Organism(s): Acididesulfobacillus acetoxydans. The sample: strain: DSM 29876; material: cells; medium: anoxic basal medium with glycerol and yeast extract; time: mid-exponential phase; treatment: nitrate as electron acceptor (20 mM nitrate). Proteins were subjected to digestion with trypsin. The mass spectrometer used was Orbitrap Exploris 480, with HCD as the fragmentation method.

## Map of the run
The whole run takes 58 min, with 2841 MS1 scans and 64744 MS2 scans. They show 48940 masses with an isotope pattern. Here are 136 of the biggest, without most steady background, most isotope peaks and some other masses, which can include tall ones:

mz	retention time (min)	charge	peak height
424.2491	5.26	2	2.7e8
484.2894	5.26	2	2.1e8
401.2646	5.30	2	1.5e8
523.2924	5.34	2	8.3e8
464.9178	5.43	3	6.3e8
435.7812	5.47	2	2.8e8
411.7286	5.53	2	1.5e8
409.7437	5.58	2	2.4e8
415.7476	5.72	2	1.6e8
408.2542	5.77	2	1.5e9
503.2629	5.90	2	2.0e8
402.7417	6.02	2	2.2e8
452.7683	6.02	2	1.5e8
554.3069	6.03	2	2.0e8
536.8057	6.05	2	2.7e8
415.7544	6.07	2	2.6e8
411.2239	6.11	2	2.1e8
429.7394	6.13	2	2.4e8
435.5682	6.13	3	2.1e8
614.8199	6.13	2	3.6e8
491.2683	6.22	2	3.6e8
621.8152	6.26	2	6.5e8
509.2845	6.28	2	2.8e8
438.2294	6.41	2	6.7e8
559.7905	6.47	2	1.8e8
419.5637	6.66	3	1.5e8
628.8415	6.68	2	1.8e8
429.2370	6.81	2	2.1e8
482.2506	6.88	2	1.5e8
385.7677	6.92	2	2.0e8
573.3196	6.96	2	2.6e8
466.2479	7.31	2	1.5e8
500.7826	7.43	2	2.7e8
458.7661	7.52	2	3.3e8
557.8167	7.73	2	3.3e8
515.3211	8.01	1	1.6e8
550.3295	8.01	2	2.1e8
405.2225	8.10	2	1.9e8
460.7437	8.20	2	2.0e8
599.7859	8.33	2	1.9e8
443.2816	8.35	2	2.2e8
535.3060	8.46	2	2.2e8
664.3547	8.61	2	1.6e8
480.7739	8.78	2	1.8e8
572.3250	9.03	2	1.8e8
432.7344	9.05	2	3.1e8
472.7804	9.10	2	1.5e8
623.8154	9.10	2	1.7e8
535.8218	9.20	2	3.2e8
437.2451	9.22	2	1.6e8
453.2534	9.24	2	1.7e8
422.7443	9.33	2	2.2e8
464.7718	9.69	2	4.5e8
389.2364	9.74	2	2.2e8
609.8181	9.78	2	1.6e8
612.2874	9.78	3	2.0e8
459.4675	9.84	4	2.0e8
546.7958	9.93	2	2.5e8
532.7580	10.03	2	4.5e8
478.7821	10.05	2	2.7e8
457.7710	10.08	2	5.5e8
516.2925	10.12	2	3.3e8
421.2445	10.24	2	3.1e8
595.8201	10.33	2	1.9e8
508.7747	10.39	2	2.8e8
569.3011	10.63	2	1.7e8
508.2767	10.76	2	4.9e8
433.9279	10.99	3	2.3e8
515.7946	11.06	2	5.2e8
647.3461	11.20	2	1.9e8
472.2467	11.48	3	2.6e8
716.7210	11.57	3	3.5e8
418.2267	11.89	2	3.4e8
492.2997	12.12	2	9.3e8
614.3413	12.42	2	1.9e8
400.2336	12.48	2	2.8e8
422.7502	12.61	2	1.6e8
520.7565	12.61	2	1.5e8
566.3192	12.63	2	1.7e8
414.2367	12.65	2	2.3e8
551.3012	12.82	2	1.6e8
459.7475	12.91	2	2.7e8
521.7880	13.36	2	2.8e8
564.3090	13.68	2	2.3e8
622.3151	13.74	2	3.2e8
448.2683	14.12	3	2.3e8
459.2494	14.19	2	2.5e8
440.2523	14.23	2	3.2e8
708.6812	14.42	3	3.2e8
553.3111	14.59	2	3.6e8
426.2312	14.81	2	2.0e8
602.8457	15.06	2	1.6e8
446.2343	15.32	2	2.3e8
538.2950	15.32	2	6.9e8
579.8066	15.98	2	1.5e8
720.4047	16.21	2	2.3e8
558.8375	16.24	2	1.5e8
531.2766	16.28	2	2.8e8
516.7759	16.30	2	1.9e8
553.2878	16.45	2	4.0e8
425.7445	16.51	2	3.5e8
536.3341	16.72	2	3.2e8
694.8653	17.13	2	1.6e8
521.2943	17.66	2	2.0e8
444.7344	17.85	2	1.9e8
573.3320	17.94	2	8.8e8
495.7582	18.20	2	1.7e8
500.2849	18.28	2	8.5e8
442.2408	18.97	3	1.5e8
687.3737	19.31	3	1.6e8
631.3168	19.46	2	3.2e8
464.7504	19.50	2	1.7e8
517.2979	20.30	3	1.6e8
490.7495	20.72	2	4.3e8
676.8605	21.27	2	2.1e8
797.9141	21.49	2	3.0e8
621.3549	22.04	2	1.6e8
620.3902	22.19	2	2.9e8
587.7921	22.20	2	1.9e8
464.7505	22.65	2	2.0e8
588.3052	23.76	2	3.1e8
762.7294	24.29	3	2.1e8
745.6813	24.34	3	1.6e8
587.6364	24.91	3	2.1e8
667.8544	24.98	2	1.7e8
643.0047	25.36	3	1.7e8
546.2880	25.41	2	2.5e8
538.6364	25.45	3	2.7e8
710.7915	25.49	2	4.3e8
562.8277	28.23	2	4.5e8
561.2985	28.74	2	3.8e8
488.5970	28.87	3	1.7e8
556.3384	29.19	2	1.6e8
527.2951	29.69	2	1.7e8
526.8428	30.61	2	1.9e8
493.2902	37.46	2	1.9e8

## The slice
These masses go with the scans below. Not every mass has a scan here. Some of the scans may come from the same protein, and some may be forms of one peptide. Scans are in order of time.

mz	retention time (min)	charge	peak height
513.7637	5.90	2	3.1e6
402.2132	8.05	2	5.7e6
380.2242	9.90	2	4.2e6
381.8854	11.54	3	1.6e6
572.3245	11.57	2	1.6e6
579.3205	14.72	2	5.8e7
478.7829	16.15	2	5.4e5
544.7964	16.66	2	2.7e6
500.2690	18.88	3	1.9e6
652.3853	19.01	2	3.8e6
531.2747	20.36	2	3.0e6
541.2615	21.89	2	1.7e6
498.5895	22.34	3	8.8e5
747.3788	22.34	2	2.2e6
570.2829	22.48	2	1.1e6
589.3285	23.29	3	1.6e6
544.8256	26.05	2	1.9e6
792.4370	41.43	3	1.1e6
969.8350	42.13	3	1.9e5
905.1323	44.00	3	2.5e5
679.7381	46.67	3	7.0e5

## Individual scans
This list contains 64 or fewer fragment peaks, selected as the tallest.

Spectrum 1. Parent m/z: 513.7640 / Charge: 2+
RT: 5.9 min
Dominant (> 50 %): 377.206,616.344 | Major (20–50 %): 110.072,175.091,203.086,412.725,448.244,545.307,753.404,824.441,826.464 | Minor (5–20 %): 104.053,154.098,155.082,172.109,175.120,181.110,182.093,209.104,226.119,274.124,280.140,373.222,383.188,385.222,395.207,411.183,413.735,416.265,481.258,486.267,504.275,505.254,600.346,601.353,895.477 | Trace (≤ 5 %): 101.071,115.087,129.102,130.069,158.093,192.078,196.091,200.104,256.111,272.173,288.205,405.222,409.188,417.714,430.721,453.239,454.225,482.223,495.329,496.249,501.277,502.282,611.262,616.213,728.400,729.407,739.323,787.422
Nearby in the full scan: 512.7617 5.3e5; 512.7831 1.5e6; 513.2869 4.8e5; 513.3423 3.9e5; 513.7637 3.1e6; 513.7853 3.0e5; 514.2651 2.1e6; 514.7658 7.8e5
Top candidate: MAAHAEQIR (confidence 0.99)
Source protein: Sporulation stage V, protein R (DEACI_1902, A0A8S0W329)
Peak annotations: Imm-Q at 101.071 | Imm-M at 104.053 | Imm-H at 110.072 | y1-NH3 at 158.093 | a2 at 175.091 | y1 at 175.120 | AH-CO internal at 181.110 | b2 at 203.086 | AH internal at 209.104 | b3-H2O at 256.111 | b3 at 274.124 | AAH internal at 280.140 | y2 at 288.205 | y6 2+ at 377.206 | a4 at 383.188 | AHAE internal at 409.188 | b4 at 411.183 | y7 2+ at 412.725 | y3 at 416.265 | y8 2+ at 448.244 | a5 at 454.225 | b5 at 482.223 | parent-NH3 2+ at 505.254 | y4 at 545.307 | b6 at 611.262 | y5 at 616.344 | b7 at 739.323 | y6 at 753.404 | y7 at 824.441 | y8 at 895.477

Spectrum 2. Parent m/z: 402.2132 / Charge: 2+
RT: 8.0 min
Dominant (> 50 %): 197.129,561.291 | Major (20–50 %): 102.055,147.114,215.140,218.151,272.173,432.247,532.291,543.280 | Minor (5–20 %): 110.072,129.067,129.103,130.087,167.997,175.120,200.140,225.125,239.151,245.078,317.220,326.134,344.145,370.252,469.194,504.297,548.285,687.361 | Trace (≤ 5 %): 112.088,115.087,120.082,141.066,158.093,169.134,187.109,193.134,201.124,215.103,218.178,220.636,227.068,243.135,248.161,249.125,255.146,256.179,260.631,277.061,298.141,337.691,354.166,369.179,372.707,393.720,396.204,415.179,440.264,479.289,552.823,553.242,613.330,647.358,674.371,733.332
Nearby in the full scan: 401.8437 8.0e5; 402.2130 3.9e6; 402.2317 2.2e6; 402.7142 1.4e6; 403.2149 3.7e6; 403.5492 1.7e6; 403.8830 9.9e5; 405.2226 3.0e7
Top candidate: EIEDVAK (confidence 0.99)
Source protein: Sporulation stage V, protein R (DEACI_1902, A0A8S0W329)
Peak annotations: a1 at 102.055 | y1-H2O at 129.103 | y1-NH3 at 130.087 | y1 at 147.114 | DV-CO internal at 187.109 | y2-H2O at 200.140 | y2-NH3 at 201.124 | DV internal at 215.103 | a2 at 215.140 | y2 at 218.151 | b2-H2O at 225.125 | ED-H2O internal at 227.068 | b2 at 243.135 | ED internal at 245.078 | y3 at 317.220 | EDV-H2O internal at 326.134 | y6 2+ at 337.691 | EDV internal at 344.145 | b3-H2O at 354.166 | y4 at 432.247 | b4-H2O at 469.194 | y5-H2O at 543.280 | y5 at 561.291 | y6 at 674.371

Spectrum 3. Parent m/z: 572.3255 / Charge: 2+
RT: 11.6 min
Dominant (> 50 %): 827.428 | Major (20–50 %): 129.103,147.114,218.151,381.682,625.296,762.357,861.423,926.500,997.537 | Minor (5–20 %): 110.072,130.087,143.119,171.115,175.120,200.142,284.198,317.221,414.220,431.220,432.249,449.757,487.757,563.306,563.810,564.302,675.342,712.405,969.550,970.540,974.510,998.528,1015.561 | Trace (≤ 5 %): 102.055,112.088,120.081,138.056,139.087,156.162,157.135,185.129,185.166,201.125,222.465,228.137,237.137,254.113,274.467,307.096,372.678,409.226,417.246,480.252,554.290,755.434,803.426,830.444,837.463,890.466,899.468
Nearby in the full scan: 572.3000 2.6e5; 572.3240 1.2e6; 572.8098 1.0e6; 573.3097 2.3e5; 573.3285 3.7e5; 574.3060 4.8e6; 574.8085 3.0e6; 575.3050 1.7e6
Against scan 2, the neutral mass is about 340.22 Da heavier. Shared peaks include scan 2's y1, y2, y3 and y4.
Top candidate: IAREIEDVAK (confidence 0.99)
Source protein: Sporulation stage V, protein R (DEACI_1902, A0A8S0W329)
Peak annotations: Imm-E at 102.055 | Imm-R-NH3 at 112.088 | y1-H2O at 129.103 | y1-NH3 at 130.087 | VA-CO internal at 143.119 | y1 at 147.114 | a2 at 157.135 | VA internal at 171.115 | b2 at 185.129 | y2-H2O at 200.142 | y2-NH3 at 201.125 | y2 at 218.151 | y3 at 317.221 | b7 2+ at 414.220 | y4 at 432.249 | parent-NH3 2+ at 563.810 | b6 at 712.405 | y7 at 803.426 | b7 at 827.428 | b8 at 926.500 | b9 at 997.537

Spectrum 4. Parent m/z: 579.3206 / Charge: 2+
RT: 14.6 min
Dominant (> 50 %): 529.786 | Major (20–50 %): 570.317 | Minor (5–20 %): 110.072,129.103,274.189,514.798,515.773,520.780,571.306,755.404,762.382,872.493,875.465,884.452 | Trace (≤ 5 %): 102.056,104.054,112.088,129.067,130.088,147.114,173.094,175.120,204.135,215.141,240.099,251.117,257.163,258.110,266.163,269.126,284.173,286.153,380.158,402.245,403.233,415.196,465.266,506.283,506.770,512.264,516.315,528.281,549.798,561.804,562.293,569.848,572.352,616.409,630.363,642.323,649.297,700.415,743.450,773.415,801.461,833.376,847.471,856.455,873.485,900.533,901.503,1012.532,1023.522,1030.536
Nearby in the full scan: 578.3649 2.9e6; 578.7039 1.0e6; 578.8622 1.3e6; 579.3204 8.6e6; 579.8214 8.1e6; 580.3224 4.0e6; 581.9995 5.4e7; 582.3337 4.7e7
Top candidate: ERELNIERV (confidence 0.99)
Source protein: Large ribosomal subunit protein uL29 (rpmC, A0A8S0W6U4)
Peak annotations: a1 at 102.056 | Imm-R-NH3 at 112.088 | y2-NH3 at 257.163 | b2-NH3 at 269.126 | y2 at 274.189 | b2 at 286.153 | y3 at 403.233 | b3 at 415.196 | y8-NH3 2+ at 506.283 | b8-NH3 2+ at 512.264 | y8 2+ at 514.798 | y4 at 516.315 | b8 2+ at 520.780 | b4 at 528.281 | parent-H2O 2+ at 570.317 | y5 at 630.363 | b5 at 642.323 | y6 at 743.450 | b6 at 755.404 | a7 at 856.455 | y7 at 872.493 | b7 at 884.452 | b8-NH3 at 1023.522

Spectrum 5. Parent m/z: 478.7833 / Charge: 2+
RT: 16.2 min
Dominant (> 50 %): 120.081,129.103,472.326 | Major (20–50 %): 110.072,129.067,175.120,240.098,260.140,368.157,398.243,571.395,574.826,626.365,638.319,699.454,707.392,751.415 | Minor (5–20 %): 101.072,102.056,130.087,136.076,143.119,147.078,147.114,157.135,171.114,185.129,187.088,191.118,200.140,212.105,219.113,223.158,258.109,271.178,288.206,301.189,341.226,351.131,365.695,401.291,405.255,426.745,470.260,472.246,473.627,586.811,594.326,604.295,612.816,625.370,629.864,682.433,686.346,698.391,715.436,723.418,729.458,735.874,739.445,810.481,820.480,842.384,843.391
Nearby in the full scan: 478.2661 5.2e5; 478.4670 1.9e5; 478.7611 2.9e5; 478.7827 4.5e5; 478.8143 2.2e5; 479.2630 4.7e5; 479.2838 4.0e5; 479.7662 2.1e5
Top candidate: EQQVALLR (confidence 0.99)
Source protein: Uncharacterized protein (DEACI_2579, A0A8S0VXM3)
Peak annotations: Imm-Q at 101.072 | a1 at 102.056 | y1 at 175.120 | b2-H2O at 240.098 | b2 at 258.109 | y2-NH3 at 271.178 | y2 at 288.206 | b3-H2O at 368.157 | y3 at 401.291 | y4 at 472.326 | y5 at 571.395 | y6-NH3 at 682.433 | y6 at 699.454 | y7-NH3 at 810.481

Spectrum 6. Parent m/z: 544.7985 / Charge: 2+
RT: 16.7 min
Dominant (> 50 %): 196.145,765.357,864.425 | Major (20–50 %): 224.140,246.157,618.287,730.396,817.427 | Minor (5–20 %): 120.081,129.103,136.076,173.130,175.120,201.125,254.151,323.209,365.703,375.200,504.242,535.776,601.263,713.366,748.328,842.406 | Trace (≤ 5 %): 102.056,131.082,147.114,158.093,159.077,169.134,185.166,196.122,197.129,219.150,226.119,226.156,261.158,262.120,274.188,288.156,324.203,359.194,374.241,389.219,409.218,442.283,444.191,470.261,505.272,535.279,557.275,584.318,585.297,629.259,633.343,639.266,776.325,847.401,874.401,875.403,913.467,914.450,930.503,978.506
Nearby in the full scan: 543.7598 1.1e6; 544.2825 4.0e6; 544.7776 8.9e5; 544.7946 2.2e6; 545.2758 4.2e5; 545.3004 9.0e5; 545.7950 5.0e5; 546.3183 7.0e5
Top candidate: ASISPQMLNK (confidence 0.90)
Source protein: Cell division topological specificity factor (minE, A0A8S0WDP8)
Peak annotations: y1-H2O at 129.103 | a2 at 131.082 | y1 at 147.114 | b2 at 159.077 | b3-H2O at 254.151 | y2 at 261.158 | b4 at 359.194 | y6 2+ at 365.703 | y3 at 374.241 | y7 2+ at 409.218 | y5 at 633.343 | y6-NH3 at 713.366 | y6 at 730.396 | y7 at 817.427 | y8 at 930.503

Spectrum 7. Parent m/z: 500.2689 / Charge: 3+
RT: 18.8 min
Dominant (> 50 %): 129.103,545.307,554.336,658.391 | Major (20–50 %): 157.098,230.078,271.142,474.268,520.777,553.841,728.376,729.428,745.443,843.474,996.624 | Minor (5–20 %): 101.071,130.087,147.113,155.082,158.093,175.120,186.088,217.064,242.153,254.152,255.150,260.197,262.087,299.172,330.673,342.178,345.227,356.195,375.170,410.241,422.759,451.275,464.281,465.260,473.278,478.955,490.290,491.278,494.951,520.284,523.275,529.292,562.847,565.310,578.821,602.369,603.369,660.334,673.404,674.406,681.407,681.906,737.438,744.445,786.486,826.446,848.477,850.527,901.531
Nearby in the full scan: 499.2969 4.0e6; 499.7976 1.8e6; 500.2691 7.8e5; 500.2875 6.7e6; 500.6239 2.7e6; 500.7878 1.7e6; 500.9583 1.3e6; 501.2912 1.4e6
Top candidate: DNLVQGLVHGGHPR (confidence 0.90)
Source protein: Sporulation stage V, protein R (DEACI_1902, A0A8S0W329)
Peak annotations: Imm-Q at 101.071 | y1-NH3 at 158.093 | y1 at 175.120 | b2 at 230.078 | y2-NH3 at 255.150 | y6 2+ at 330.673 | y9 2+ at 465.260 | y10-NH3 2+ at 520.777 | y5 at 523.275 | y10 2+ at 529.292 | y11 2+ at 578.821 | y6 at 660.334
Likely co-fragmented peptide: GVNALAEAVR, 2+, precursor 500.28. Ions: b2 at 157.098 | b3 at 271.142 | b4 at 342.178 | y3 at 345.227 | y4 at 474.268 | y5 at 545.307 | y6 at 658.391 | y7 at 729.428 | y8 at 843.474

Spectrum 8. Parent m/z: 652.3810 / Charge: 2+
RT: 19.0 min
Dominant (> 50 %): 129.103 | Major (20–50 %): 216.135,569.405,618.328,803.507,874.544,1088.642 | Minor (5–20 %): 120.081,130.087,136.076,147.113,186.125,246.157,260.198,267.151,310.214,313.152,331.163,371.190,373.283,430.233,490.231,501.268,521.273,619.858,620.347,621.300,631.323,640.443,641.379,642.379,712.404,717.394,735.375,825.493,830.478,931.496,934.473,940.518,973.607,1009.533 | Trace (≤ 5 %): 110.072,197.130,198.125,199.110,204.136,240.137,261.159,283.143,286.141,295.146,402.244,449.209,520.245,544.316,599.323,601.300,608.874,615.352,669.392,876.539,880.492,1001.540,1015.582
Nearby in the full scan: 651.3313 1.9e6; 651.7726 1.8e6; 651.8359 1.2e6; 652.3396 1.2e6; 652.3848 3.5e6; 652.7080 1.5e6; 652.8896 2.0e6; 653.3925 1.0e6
Top candidate: SKDVAYAPVILK (confidence 0.90)
Source protein: Uncharacterized protein (DEACI_2579, A0A8S0VXM3)
Peak annotations: y1-H2O at 129.103 | y1-NH3 at 130.087 | Imm-Y at 136.076 | y1 at 147.113 | PV internal at 197.130 | b2-H2O at 198.125 | b2-NH3 at 199.110 | b2 at 216.135 | y2 at 260.198 | DVA internal at 286.141 | PVI internal at 310.214 | b3-H2O at 313.152 | b3 at 331.163 | y3 at 373.283 | b4 at 430.233 | DVAY internal at 449.209 | b5 at 501.268 | y5 at 569.405 | y11 2+ at 608.874 | y6 at 640.443 | b7 at 735.375 | y7 at 803.507 | y8 at 874.544 | b9 at 931.496 | y9 at 973.607 | y10 at 1088.642
Likely co-fragmented peptide: KVQQDIIDGKIVPPYNK, 3+, precursor 652.37. Ions: y2 at 261.159 | y4 at 521.273 | y5 at 618.328 | b6 at 712.404 | y6 at 717.394 | y7 at 830.478 | b8 at 940.518

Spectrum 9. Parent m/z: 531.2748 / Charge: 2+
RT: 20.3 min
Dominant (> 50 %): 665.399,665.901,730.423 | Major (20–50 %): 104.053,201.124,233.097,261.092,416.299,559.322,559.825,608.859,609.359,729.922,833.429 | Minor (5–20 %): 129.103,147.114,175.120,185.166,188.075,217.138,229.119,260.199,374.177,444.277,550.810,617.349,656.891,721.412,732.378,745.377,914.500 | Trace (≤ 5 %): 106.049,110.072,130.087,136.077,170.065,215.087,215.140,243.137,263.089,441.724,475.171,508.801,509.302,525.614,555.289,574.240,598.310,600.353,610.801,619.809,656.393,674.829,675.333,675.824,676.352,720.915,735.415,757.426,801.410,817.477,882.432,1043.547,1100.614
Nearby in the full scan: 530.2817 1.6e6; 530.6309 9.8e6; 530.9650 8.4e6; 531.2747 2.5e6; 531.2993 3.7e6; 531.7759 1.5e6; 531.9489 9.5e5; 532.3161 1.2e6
Top candidate: DLTDEEVLK (confidence 0.90)
Source protein: Large ribosomal subunit protein uL29 (rpmC, A0A8S0W6U4)
Peak annotations: y1-H2O at 129.103 | y1-NH3 at 130.087 | y1 at 147.114 | a2 at 201.124 | b2 at 229.119 | y2 at 260.199 | b5 at 574.240 | y5 at 617.349 | y6 at 732.378 | y7 at 833.429

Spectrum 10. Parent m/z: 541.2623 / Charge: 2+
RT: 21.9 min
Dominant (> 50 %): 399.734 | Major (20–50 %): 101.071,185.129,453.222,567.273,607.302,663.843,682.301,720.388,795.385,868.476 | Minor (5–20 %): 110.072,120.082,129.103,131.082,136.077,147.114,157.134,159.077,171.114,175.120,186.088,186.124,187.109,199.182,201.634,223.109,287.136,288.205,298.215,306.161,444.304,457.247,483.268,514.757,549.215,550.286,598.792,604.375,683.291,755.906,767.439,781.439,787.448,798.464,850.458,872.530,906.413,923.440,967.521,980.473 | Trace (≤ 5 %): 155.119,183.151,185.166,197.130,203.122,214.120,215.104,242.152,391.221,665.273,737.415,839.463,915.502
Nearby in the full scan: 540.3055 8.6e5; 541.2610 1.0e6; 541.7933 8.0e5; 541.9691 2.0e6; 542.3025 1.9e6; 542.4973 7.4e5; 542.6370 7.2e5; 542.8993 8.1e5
Top candidate: TGQLDNFMR (confidence 0.99)
Source protein: Large ribosomal subunit protein uL29 (rpmC, A0A8S0W6U4)
Peak annotations: Imm-Q at 101.071 | Imm-F at 120.082 | a2 at 131.082 | b2 at 159.077 | y1 at 175.120 | b3 at 287.136 | y2 at 306.161 | y4 at 567.273 | y5-NH3 at 665.273 | y5 at 682.301 | y6 at 795.385 | y7-NH3 at 906.413 | y7 at 923.440 | y8 at 980.473

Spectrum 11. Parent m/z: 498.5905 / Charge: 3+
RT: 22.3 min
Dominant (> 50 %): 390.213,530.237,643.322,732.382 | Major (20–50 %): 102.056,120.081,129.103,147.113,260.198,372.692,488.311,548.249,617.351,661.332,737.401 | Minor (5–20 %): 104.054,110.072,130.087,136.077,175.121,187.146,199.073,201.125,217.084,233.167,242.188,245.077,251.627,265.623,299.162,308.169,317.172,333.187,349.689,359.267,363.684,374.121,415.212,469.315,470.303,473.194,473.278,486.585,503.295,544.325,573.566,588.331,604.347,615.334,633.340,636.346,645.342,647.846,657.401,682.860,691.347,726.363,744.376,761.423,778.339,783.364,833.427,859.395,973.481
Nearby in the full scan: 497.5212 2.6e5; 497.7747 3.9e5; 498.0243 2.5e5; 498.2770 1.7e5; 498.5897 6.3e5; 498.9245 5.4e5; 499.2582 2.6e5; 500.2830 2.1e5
Compared with scan 9, the neutral mass is about 432.21 Da heavier. The peaks in common include scan 9's y1, y2, y5, y6 and y7. Shifted by that mass: scan 9's b2 to 661.332 (b5 here).
Top candidate: EFRDLTDEEVLK (confidence 0.99)
Source protein: Large ribosomal subunit protein uL29 (rpmC, A0A8S0W6U4)
Peak annotations: a1 at 102.056 | Imm-F at 120.081 | y1-H2O at 129.103 | y1-NH3 at 130.087 | y1 at 147.113 | TD-H2O internal at 199.073 | TD internal at 217.084 | y2-H2O at 242.188 | DE internal at 245.077 | y2 at 260.198 | b4-H2O 2+ at 265.623 | y3 at 359.267 | b6-H2O 2+ at 372.692 | DEE internal at 374.121 | b3-H2O at 415.212 | y4-H2O at 470.303 | y4 at 488.311 | b4-H2O at 530.237 | b4 at 548.249 | y5 at 617.351 | a5 at 633.340 | b5-H2O at 643.322 | b5 at 661.332 | y11 2+ at 682.860 | y6 at 732.382 | b6-H2O at 744.376 | y7 at 833.427 | b7-H2O at 859.395

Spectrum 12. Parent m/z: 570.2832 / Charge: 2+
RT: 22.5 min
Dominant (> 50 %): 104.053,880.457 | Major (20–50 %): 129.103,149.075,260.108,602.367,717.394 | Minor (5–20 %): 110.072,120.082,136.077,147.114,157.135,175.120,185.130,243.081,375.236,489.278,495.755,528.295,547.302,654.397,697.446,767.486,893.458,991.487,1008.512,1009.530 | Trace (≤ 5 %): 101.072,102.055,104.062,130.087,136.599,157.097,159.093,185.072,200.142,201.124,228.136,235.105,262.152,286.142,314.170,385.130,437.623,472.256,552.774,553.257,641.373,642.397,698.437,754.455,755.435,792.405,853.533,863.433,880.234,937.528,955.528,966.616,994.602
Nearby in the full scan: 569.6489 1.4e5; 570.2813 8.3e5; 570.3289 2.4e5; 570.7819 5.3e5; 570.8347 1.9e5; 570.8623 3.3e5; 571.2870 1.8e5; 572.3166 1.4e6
Top candidate: MQYDLNLSR (confidence 0.99)
Source protein: Sporulation stage V, protein R (DEACI_1902, A0A8S0W329)
Peak annotations: Imm-Q at 101.072 | Imm-M at 104.053 | Imm-Y at 136.077 | y1 at 175.120 | LN-CO internal at 200.142 | LS internal at 201.124 | LN internal at 228.136 | b2-NH3 at 243.081 | b2 at 260.108 | y2 at 262.152 | y3 at 375.236 | y4-NH3 at 472.256 | y4 at 489.278 | y8-H2O 2+ at 495.755 | y5 at 602.367 | y6 at 717.394 | y7-NH3 at 863.433 | y7 at 880.457 | y8-NH3 at 991.487 | y8 at 1008.512

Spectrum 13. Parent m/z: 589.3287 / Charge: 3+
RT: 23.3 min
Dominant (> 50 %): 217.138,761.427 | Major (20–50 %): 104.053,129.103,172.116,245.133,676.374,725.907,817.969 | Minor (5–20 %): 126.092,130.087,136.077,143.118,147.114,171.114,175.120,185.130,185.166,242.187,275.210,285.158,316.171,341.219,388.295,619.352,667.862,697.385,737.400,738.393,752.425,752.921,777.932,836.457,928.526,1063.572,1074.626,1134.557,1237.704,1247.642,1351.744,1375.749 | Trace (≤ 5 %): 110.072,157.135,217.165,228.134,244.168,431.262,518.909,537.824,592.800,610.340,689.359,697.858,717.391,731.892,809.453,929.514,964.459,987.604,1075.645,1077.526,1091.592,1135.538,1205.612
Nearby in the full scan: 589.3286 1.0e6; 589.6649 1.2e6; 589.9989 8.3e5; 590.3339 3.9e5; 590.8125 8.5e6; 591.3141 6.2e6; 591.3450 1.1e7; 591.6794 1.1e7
Top candidate: MLAVNYSTLRNDLKK (confidence 0.99)
Source protein: Antitoxin (DEACI_1624, A0A8S0WXH5)
Peak annotations: Imm-M at 104.053 | y1-H2O at 129.103 | y1-NH3 at 130.087 | Imm-Y at 136.077 | AV-CO internal at 143.118 | y1 at 147.114 | LA-CO internal at 157.135 | AV internal at 171.114 | LA internal at 185.130 | a2 at 217.138 | LK internal at 242.187 | b2 at 245.133 | y2 at 275.210 | AVN internal at 285.158 | b3 at 316.171 | y3 at 388.295 | y9 2+ at 537.824 | y10 2+ at 619.352 | y11-NH3 2+ at 667.862 | y11 2+ at 676.374 | y12-NH3 2+ at 717.391 | y12 2+ at 725.907 | y13-H2O 2+ at 752.425 | y13-NH3 2+ at 752.921 | y13 2+ at 761.427 | y14-NH3 2+ at 809.453 | y14 2+ at 817.969 | y8 at 987.604 | y9 at 1074.626 | y10 at 1237.704 | y11 at 1351.744

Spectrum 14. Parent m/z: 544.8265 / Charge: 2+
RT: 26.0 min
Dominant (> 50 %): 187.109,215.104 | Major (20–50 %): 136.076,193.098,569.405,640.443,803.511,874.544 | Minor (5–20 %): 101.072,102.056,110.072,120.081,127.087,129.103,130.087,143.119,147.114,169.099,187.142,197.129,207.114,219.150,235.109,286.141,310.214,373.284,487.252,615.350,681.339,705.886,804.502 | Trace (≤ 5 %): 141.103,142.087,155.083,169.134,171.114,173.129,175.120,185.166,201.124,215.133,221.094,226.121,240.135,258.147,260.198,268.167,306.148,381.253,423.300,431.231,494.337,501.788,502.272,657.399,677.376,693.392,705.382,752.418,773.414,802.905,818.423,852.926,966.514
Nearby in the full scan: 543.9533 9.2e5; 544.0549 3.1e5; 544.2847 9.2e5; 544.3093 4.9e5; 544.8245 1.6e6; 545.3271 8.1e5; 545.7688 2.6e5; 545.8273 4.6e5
Compared with scan 8, the neutral mass is about 215.11 Da lighter. Shared peaks include that scan's y1, y2, y3, y5, y6, y7 and y8.
Top candidate: DVAYAPVILK (confidence 0.99)
Source protein: Uncharacterized protein (DEACI_2579, A0A8S0VXM3)
Peak annotations: y1-H2O at 129.103 | y1-NH3 at 130.087 | Imm-Y at 136.076 | AP-CO internal at 141.103 | VA-CO internal at 143.119 | y1 at 147.114 | AP internal at 169.099 | PV-CO internal at 169.134 | VA internal at 171.114 | a2 at 187.109 | PV internal at 197.129 | AY-CO internal at 207.114 | b2 at 215.104 | AY internal at 235.109 | a3 at 258.147 | y2 at 260.198 | APV internal at 268.167 | b3 at 286.141 | AYA internal at 306.148 | PVI internal at 310.214 | y3 at 373.284 | APVI internal at 381.253 | PVIL internal at 423.300 | YAPV internal at 431.231 | y5 at 569.405 | y6 at 640.443 | y7 at 803.511 | y8 at 874.544

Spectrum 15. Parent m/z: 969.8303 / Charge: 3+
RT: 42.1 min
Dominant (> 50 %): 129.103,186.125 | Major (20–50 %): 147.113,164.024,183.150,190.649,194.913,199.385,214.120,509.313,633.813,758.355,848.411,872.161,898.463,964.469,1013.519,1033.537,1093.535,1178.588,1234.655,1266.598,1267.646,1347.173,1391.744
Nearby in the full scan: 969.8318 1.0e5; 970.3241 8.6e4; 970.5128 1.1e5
Top candidate: NVPLQGIVIEDFDLSPDIYTMRENK isolated at M+1 (confidence 0.60)
Source protein: Uncharacterized protein (DEACI_2579, A0A8S0VXM3), if the peptide is right
Peak annotations: y1-H2O at 129.103 | y1 at 147.113 | a2 at 186.125 | b2 at 214.120 | PLQGI internal at 509.313 | y10 2+ at 633.813 | y10 at 1266.598 | y23 2+ at 1347.173

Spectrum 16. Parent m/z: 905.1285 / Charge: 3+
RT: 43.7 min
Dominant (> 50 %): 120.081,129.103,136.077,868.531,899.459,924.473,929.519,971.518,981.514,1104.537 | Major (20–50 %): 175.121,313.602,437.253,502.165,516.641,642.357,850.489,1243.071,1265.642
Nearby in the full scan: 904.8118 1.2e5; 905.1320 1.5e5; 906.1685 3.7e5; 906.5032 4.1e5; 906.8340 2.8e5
Top candidate: KSGGNVVLLSEAEYNNLMENLYVR isolated at M+1 (confidence 0.80)
Source protein: Antitoxin (DEACI_1624, A0A8S0WXH5), if the peptide is right
Peak annotations: Imm-Y at 136.077 | y1 at 175.121 | y3 at 437.253 | b7 at 642.357 | b9 at 868.531 | y7 at 924.473 | y10 at 1265.642

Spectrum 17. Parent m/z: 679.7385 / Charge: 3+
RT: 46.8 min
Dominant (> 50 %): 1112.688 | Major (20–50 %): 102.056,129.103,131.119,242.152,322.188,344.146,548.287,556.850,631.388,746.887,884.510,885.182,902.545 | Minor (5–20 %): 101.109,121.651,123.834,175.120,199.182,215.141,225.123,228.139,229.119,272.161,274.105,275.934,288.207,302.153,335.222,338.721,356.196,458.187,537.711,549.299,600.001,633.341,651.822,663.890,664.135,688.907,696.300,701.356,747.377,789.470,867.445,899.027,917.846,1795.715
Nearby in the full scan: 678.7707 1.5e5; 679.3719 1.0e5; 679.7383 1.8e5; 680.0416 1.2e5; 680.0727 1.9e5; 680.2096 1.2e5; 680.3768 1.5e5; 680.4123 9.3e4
Top candidate: LQNLDDLLPILLKPEFR (confidence 0.99)
Source protein: Uncharacterized protein (DEACI_2579, A0A8S0VXM3)
Peak annotations: Imm-K at 101.109 | Imm-E at 102.056 | y1 at 175.120 | b2-NH3 at 225.123 | b2 at 242.152 | y2 at 322.188 | LDD internal at 344.146 | b3 at 356.196 | y4 at 548.287 | y9 2+ at 556.850 | y6 at 789.470 | y7 at 902.545 | y9 at 1112.688

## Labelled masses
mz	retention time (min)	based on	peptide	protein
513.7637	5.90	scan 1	MAAHAEQIR	Sporulation stage V, protein R (A0A8S0W329)
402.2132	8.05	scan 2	EIEDVAK	Sporulation stage V, protein R (A0A8S0W329)
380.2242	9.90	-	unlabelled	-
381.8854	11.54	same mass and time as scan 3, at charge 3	IAREIEDVAK	Sporulation stage V, protein R (A0A8S0W329)
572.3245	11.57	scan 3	IAREIEDVAK	Sporulation stage V, protein R (A0A8S0W329)
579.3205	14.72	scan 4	ERELNIERV	rpmC
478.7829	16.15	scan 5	EQQVALLR	Uncharacterized protein (A0A8S0VXM3)
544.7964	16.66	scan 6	ASISPQMLNK	minE
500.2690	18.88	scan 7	DNLVQGLVHGGHPR	Sporulation stage V, protein R (A0A8S0W329)
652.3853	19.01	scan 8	SKDVAYAPVILK	Uncharacterized protein (A0A8S0VXM3)
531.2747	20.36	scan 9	DLTDEEVLK	rpmC
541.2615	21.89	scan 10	TGQLDNFMR	rpmC
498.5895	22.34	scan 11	EFRDLTDEEVLK	rpmC
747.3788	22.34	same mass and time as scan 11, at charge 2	EFRDLTDEEVLK	rpmC
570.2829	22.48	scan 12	MQYDLNLSR	Sporulation stage V, protein R (A0A8S0W329)
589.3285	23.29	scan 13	MLAVNYSTLRNDLKK	Antitoxin (A0A8S0WXH5)
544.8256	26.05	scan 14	DVAYAPVILK	Uncharacterized protein (A0A8S0VXM3)
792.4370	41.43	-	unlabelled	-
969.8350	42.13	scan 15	NVPLQGIVIEDFDLSPDIYTMRENK isolated at M+1 (uncertain)	Uncharacterized protein (A0A8S0VXM3), if the peptide is right
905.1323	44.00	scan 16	KSGGNVVLLSEAEYNNLMENLYVR isolated at M+1 (uncertain)	Antitoxin (A0A8S0WXH5), if the peptide is right
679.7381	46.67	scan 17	LQNLDDLLPILLKPEFR	Uncharacterized protein (A0A8S0VXM3)

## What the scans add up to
- Scans 1, 2, 3, 7 and 12: 5 peptides of Sporulation stage V, protein R (DEACI_1902, A0A8S0W329). These scans cover residues 11-20, 65-73, 128-136 and 365-378 of its 456 residues.
- Scans 4, 9, 10 and 11: 4 peptides of Large ribosomal subunit protein uL29 (rpmC, A0A8S0W6U4). These scans cover residues 5-16, 34-42 and 59-67 of its 67 residues.
- Scans 5, 8, 14 and 17: 4 peptides of Uncharacterized protein (DEACI_2579, A0A8S0VXM3). These scans cover residues 47-54, 83-94 and 97-113 of its 154 residues. Scan 15 may belong here too.